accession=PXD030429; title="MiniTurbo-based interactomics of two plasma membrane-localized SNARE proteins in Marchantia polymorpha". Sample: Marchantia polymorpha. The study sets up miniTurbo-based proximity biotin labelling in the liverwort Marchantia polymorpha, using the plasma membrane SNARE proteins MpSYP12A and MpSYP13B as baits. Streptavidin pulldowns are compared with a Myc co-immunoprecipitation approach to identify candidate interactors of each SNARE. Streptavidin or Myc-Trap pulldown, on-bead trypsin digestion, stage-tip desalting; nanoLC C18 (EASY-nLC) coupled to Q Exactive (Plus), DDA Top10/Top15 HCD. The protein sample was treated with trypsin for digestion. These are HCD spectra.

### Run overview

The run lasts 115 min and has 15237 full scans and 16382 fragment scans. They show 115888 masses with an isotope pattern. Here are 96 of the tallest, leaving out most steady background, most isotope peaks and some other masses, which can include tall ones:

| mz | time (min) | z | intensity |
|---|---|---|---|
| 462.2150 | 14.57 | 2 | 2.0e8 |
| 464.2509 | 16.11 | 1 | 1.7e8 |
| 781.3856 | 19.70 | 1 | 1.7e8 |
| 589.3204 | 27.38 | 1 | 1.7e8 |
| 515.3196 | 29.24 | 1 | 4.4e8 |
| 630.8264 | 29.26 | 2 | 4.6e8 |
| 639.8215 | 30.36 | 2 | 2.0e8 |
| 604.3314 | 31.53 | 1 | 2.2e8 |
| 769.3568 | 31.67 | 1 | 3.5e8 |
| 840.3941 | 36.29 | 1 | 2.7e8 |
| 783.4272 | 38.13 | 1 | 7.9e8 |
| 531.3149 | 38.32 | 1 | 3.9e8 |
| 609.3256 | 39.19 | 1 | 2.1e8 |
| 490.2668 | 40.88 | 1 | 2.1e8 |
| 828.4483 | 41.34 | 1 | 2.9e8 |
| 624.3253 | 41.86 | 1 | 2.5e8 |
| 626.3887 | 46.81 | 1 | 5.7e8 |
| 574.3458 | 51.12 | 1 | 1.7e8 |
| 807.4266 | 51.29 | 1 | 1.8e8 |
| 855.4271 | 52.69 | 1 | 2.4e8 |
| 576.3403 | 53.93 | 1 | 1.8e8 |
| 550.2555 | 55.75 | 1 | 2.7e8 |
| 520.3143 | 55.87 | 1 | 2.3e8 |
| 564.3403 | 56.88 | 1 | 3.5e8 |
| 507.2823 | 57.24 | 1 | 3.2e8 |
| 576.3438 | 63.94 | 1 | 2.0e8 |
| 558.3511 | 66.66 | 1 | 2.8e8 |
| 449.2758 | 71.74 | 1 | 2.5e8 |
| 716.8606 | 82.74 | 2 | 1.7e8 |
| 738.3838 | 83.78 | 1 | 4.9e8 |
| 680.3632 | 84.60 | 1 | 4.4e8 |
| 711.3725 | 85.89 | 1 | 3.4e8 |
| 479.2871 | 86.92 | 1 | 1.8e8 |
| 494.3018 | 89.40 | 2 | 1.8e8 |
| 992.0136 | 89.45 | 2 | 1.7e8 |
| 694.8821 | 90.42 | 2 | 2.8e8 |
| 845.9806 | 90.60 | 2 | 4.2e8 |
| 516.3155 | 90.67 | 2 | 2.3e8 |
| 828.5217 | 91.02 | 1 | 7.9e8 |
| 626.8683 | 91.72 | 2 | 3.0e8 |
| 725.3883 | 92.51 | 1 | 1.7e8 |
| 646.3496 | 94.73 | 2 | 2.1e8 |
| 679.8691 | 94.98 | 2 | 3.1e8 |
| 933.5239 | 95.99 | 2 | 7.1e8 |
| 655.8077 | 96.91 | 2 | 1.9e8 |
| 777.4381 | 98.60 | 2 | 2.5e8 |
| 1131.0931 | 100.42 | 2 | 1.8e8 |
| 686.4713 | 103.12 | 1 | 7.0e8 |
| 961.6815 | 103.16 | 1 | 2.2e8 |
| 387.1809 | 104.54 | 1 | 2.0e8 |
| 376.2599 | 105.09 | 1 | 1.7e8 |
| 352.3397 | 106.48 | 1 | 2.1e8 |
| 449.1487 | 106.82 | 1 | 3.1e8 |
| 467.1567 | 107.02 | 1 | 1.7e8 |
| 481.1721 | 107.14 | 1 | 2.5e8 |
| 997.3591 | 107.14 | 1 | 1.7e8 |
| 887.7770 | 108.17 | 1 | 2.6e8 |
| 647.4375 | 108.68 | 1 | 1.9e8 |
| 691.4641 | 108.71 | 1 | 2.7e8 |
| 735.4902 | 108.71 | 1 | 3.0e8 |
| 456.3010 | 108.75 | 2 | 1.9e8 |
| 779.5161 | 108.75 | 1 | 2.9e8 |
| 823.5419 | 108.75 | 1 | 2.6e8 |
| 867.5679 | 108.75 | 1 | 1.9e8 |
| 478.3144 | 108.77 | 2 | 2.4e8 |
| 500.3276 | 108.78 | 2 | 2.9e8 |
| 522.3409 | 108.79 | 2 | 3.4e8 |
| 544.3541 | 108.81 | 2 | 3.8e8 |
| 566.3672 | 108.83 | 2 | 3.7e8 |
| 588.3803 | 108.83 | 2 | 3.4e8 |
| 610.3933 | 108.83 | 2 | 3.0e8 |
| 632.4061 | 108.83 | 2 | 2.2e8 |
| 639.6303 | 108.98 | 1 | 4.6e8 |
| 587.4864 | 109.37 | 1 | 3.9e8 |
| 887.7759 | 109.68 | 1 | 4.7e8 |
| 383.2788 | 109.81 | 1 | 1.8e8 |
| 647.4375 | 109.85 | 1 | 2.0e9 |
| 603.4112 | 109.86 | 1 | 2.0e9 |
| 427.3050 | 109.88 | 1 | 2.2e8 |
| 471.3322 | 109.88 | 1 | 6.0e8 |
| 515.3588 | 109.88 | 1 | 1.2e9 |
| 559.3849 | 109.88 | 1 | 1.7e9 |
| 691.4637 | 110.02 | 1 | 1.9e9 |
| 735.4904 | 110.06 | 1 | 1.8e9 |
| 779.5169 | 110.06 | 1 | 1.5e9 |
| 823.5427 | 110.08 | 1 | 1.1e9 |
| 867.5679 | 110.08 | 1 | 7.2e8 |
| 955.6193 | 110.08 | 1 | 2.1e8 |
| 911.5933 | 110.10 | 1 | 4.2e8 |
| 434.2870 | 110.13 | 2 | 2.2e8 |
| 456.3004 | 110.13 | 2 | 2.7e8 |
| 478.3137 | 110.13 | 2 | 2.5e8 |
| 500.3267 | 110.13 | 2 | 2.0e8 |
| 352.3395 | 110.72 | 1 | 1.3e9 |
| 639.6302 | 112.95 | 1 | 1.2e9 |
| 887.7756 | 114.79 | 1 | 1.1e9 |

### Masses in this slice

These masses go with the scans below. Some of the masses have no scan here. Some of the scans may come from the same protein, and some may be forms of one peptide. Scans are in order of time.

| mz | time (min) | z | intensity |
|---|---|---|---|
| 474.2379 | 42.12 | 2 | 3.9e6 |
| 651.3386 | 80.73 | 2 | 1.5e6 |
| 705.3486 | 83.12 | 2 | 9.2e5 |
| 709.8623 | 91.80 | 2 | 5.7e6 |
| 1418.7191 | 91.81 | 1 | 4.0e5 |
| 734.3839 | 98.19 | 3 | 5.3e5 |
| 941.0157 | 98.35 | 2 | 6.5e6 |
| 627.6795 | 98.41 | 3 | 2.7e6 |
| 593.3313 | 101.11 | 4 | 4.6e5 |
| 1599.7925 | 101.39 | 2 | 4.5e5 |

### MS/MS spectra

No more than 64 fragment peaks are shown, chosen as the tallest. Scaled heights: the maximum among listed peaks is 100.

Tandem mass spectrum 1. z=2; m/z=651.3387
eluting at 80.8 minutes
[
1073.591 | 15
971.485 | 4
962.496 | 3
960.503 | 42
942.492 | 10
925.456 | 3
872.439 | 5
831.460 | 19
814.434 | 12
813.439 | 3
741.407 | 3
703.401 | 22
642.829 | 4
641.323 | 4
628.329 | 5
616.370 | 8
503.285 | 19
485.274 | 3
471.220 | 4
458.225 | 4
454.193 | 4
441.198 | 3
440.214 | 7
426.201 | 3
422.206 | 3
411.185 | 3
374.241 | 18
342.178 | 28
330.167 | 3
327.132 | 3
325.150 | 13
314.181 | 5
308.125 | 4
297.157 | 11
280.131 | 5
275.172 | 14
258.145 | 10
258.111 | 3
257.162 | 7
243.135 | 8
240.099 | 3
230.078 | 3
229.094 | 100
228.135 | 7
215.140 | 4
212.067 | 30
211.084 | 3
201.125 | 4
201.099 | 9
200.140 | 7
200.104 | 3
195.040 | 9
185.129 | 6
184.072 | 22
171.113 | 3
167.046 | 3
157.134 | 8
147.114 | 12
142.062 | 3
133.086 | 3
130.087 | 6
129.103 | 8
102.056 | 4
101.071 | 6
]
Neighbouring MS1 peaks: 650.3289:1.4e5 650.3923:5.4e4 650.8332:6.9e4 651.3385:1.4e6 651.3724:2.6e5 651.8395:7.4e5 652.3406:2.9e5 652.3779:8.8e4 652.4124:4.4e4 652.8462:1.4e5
Candidates, best first: {"NNIEQSIEVQK": "99%"}
Protein: Uncharacterized protein (AXG93_441s1190, A0A176W2S6)
Assigned peaks: {"229.094": "b2", "960.503": "y8", "212.067": "b2-NH3", "342.178": "b3", "703.401": "y6", "503.285": "y4", "831.460": "y7", "374.241": "y3", "1073.591": "y9", "275.172": "y2", "325.150": "b3-NH3", "814.434": "y7-NH3", "147.114": "y1", "258.145": "y2-NH3", "942.492": "y8-H2O", "201.099": "a2", "129.103": "y1-H2O", "243.135": "int IE", "616.370": "y5", "228.135": "int NI", "200.140": "int NI-CO", "257.162": "y2-H2O", "130.087": "y1-NH3", "101.071": "immonium Q", "314.181": "a3", "454.193": "b4-NH3", "215.140": "int IE-CO", "102.056": "immonium E", "642.829": "parent-NH3^2", "471.220": "b4", "201.125": "int SI", "458.225": "int IEQS", "240.099": "int EQ-H2O", "258.111": "int EQ", "211.084": "b2-H2O", "330.167": "int SIE", "485.274": "y4-H2O"}

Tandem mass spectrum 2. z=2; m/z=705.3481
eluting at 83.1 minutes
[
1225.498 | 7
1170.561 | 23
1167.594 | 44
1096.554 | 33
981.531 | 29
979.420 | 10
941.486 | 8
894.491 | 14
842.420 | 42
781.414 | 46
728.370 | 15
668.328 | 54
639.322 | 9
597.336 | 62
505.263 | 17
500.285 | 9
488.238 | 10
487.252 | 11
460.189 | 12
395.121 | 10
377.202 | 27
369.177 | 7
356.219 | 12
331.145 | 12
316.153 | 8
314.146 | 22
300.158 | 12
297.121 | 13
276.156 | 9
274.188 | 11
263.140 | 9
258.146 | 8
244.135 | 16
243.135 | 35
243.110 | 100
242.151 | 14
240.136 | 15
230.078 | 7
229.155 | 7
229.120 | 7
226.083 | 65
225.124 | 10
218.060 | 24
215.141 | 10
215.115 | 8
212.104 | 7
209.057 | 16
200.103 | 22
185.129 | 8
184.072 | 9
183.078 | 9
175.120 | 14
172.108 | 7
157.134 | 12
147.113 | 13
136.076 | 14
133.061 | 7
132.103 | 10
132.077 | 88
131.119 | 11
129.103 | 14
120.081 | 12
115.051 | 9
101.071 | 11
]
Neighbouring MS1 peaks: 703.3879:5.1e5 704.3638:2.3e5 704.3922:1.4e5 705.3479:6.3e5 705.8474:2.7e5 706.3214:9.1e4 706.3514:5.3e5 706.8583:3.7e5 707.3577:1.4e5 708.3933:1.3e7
Candidates, best first: {"NQADSIIYQTEK": "99%"}
Protein: Uncharacterized protein (AXG93_1409s1230, A0A176WKT2)
Assigned peaks: {"243.110": "b2", "226.083": "b2-NH3", "668.328": "y5", "781.414": "y6", "1167.594": "y10", "1096.554": "y9", "981.531": "y8", "377.202": "y3", "314.146": "b3", "200.103": "int QA", "505.263": "y4", "136.076": "immonium Y", "129.103": "y1-H2O", "894.491": "y7", "297.121": "b3-NH3", "147.113": "y1", "487.252": "y4-H2O", "101.071": "immonium Q", "488.238": "y4-NH3", "639.322": "y11-H2O^2", "276.156": "y2", "316.153": "int DSI", "215.115": "a2", "258.146": "y2-H2O", "172.108": "int QA-CO"}

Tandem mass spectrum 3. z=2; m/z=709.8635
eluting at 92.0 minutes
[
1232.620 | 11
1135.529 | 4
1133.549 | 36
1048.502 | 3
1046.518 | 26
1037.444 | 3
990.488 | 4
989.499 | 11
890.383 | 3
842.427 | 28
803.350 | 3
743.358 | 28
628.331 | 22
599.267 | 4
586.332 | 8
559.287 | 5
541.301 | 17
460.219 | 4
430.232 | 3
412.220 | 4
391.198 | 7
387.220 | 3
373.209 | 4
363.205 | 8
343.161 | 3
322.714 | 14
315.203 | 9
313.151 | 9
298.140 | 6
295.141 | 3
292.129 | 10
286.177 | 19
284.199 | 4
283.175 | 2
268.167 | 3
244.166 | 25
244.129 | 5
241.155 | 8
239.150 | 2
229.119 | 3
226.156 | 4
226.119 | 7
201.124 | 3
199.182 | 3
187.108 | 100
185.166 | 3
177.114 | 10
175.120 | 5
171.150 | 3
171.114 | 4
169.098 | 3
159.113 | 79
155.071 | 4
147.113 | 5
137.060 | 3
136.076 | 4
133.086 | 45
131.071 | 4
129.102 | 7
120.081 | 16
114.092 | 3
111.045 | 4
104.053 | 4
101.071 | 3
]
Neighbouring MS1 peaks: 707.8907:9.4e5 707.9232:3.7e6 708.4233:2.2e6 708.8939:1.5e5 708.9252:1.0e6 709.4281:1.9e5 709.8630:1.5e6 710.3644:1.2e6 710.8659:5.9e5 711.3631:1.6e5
Candidates, best first: {"SVVSGFVDSPEAPK": "99%"}
Protein: Uncharacterized protein (AXG93_441s1190, A0A176W2S6)
Assigned peaks: {"187.108": "b2", "159.113": "a2", "1133.549": "y11", "743.358": "y7", "842.427": "y8", "1046.518": "y10", "244.166": "y2", "628.331": "y6", "286.177": "b3", "541.301": "y5", "120.081": "immonium F", "1232.620": "y12", "989.499": "y9", "292.129": "int SGF", "315.203": "y3", "391.198": "int VSGF", "129.102": "y1-H2O", "226.119": "int VSG-H2O", "298.140": "int PEA", "244.129": "int VSG", "147.113": "y1", "559.287": "b6-H2O", "412.220": "b5-H2O", "373.209": "b4", "226.156": "y2-H2O", "268.167": "b3-H2O", "169.098": "b2-H2O", "430.232": "b5"}

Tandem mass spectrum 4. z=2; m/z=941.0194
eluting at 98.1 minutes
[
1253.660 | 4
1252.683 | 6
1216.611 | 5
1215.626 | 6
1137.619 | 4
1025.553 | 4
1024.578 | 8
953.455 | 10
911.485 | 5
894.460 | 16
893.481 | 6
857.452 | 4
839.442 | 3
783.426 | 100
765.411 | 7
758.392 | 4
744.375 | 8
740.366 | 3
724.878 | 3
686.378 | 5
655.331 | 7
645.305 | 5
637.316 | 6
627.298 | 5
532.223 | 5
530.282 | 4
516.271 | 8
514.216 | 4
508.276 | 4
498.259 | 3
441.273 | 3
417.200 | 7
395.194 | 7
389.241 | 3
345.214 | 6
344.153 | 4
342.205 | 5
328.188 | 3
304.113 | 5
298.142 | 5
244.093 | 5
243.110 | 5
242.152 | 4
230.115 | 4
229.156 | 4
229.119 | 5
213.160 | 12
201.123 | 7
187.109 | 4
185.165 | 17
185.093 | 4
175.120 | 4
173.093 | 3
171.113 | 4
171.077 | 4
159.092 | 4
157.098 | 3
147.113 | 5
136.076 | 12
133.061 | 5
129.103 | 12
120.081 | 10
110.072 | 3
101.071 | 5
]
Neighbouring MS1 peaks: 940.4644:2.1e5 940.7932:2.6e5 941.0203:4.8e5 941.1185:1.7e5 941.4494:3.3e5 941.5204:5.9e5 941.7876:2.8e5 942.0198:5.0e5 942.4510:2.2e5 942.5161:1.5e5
Candidates, best first: {"VLSTDIDLLQPPAELEK": "99%"}
Protein: 40S ribosomal protein S27 (Mp_5g09510, A0AAF6BGL9)
Assigned peaks: {"783.426": "y7", "185.165": "a2", "894.460": "y8-NH3", "213.160": "b2", "129.103": "y1-H2O", "516.271": "b5", "744.375": "b7", "1024.578": "y9", "395.194": "int PPAE", "417.200": "int LSTD", "765.411": "y7-H2O", "201.123": "int LS", "1252.683": "y11", "637.316": "int PPAELE", "893.481": "y8-H2O", "686.378": "y6", "101.071": "immonium Q", "298.142": "int PAE", "304.113": "int STD", "147.113": "y1", "911.485": "y8", "229.119": "int DI", "342.205": "int IDL", "508.276": "int PPAEL", "242.152": "int LQ", "498.259": "b5-H2O", "389.241": "y3"}

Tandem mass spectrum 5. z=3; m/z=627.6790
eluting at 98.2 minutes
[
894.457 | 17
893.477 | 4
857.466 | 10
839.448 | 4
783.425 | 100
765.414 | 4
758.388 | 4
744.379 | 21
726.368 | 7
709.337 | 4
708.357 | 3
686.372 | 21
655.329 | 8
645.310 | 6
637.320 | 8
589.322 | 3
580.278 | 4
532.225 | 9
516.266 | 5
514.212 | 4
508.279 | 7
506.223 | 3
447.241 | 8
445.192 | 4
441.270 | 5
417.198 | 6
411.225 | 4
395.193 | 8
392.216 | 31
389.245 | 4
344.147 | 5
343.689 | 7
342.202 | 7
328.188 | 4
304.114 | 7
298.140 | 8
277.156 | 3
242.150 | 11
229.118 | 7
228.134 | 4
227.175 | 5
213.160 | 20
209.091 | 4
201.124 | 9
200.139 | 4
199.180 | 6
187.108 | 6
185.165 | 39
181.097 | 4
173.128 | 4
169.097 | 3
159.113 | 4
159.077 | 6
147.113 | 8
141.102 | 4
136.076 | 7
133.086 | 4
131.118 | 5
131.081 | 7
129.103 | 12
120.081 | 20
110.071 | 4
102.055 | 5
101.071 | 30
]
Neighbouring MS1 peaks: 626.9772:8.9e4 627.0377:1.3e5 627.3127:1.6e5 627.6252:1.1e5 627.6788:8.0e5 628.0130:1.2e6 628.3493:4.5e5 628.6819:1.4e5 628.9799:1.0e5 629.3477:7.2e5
The same neutral mass as scan 4, at another charge and at about the same time. Shared peaks include scan 4's b2, b5, b7, y1, y6 and y7.
Candidates, best first: {"VLSTDIDLLQPPAELEK": "99%"}
Protein: 40S ribosomal protein S27 (Mp_5g09510, A0AAF6BGL9)
Assigned peaks: {"783.425": "y7", "185.165": "a2", "392.216": "y7^2", "101.071": "immonium Q", "686.372": "y6", "744.379": "b7", "213.160": "b2", "894.457": "y8-NH3", "129.103": "y1-H2O", "242.150": "int LQ", "857.466": "b8", "201.124": "int LS", "147.113": "y1", "298.140": "int PAE", "395.193": "int PPAE", "637.320": "int PPAELE", "447.241": "y8-H2O^2", "229.118": "int DI", "304.114": "int STD", "342.202": "int IDL", "726.368": "b7-H2O", "343.689": "y6^2", "508.279": "int PPAEL", "417.198": "int LSTD", "199.180": "int LL-CO", "227.175": "int LL", "344.147": "int DID", "516.266": "b5", "102.055": "immonium E", "141.102": "int PA-CO", "893.477": "y8-H2O", "765.414": "y7-H2O", "411.225": "int PAEL", "173.128": "int LS-CO", "839.448": "b8-H2O", "445.192": "int TDID", "169.097": "int PA", "589.322": "y5"}

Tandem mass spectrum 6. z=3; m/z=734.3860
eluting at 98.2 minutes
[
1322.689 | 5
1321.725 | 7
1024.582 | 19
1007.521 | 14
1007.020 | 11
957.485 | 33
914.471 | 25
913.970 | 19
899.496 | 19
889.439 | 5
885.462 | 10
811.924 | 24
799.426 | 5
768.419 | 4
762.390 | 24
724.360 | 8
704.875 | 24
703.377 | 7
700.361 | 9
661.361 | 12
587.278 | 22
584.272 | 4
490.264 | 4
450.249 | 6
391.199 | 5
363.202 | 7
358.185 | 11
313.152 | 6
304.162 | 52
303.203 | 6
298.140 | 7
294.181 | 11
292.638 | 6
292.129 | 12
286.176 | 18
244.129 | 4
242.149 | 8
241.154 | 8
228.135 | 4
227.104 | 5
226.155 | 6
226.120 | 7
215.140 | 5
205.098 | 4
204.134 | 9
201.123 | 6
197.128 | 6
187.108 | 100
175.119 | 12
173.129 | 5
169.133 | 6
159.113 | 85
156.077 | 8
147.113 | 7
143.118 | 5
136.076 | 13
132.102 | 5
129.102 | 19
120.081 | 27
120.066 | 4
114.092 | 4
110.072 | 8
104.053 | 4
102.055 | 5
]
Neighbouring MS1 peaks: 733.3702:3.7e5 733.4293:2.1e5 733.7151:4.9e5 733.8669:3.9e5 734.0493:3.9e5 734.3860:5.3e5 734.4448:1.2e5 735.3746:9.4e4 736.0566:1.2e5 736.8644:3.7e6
Candidates, best first: {"SVVSGFVDSPEAPKVLPADER at M+2": "99%"}
Protein: Uncharacterized protein (AXG93_441s1190, A0A176W2S6)
Assigned peaks: {"187.108": "b2", "159.113": "a2", "304.162": "y2", "957.485": "y18^2", "120.081": "immonium F", "914.471": "y17^2 13C", "811.924": "y15^2", "704.875": "y13^2", "762.390": "y14^2", "587.278": "y5", "913.970": "y17^2", "1024.582": "y9", "286.176": "b3", "1007.521": "y19^2 13C", "175.119": "y1", "292.129": "int SGF", "661.361": "y12^2", "1007.020": "y19^2", "885.462": "y16^2", "700.361": "y6", "226.120": "int VSG-H2O", "298.140": "int PEA", "226.155": "int PK", "227.104": "int PE", "799.426": "y7", "102.055": "immonium E", "391.199": "int VSGF", "244.129": "int VSG", "205.098": "int GF"}

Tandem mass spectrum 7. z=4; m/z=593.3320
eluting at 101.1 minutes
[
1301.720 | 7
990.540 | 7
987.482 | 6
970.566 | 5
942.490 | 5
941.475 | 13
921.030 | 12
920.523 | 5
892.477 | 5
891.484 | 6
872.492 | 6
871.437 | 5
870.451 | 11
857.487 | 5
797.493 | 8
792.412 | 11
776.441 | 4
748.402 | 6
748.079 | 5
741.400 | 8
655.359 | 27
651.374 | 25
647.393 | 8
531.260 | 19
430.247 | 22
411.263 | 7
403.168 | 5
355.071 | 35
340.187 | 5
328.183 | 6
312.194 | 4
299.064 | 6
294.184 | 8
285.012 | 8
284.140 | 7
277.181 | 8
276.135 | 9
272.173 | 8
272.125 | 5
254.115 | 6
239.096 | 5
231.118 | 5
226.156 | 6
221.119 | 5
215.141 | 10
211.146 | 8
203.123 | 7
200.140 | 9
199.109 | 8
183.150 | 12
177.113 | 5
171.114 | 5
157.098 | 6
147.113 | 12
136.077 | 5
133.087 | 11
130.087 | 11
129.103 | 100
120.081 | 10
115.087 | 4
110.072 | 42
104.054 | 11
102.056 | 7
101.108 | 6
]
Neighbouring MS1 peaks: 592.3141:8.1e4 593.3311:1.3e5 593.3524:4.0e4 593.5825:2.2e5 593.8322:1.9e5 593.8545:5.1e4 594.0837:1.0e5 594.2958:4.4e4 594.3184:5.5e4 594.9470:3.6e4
Candidates, best first: {"KPSSMPIEAKPTIVVHPQPWK": "99%"}
Protein: Uncharacterized protein (AXG93_441s1190, A0A176W2S6)
Assigned peaks: {"129.103": "y1-H2O", "110.072": "immonium H", "655.359": "y5", "651.374": "y11^2", "430.247": "y3", "531.260": "b5", "941.475": "b9", "147.113": "y1", "792.412": "y6", "130.087": "y1-NH3", "104.054": "immonium M", "870.451": "b8", "741.400": "b7", "647.393": "int PTIVVH", "294.184": "int PTI-H2O", "990.540": "y8", "411.263": "int PTIV", "102.056": "immonium E", "1301.720": "y11", "226.156": "b2", "328.183": "y5^2", "101.108": "a1", "254.115": "int PSS-H2O", "891.484": "y7", "157.098": "b3^2", "748.079": "y20^3", "403.168": "int PSSM", "340.187": "int PIE", "272.125": "int PSS", "920.523": "y16^2", "312.194": "int PTI"}

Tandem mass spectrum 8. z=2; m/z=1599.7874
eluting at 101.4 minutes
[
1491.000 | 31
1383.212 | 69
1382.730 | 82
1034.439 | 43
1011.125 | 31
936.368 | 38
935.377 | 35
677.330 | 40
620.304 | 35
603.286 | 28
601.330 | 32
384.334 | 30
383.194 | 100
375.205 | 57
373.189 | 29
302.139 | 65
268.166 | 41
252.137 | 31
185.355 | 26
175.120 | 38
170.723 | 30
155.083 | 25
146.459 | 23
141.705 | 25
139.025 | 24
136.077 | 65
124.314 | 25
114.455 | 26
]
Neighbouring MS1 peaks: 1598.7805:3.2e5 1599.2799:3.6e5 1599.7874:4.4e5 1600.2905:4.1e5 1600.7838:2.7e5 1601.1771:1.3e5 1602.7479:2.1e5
Candidates, best first: unknown

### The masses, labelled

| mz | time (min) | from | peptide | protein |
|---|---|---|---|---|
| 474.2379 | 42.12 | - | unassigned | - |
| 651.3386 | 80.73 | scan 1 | NNIEQSIEVQK | Uncharacterized protein (A0A176W2S6) |
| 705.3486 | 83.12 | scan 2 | NQADSIIYQTEK | Uncharacterized protein (A0A176WKT2) |
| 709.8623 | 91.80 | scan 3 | SVVSGFVDSPEAPK | Uncharacterized protein (A0A176W2S6) |
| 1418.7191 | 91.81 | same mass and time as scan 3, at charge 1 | SVVSGFVDSPEAPK | Uncharacterized protein (A0A176W2S6) |
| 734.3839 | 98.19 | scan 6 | SVVSGFVDSPEAPKVLPADER at M+2 | Uncharacterized protein (A0A176W2S6) |
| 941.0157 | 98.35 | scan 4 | VLSTDIDLLQPPAELEK | 40S ribosomal protein S27 (A0AAF6BGL9) |
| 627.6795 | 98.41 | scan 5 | VLSTDIDLLQPPAELEK | 40S ribosomal protein S27 (A0AAF6BGL9) |
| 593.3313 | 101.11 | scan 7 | KPSSMPIEAKPTIVVHPQPWK | Uncharacterized protein (A0A176W2S6) |
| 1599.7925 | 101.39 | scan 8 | unassigned | - |

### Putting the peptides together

- Scans 1, 3, 6 and 7: 4 peptides of Uncharacterized protein (AXG93_441s1190, A0A176W2S6). These scans cover residues 1190-1210, 1317-1337 and 1536-1546 of its 1893 residues.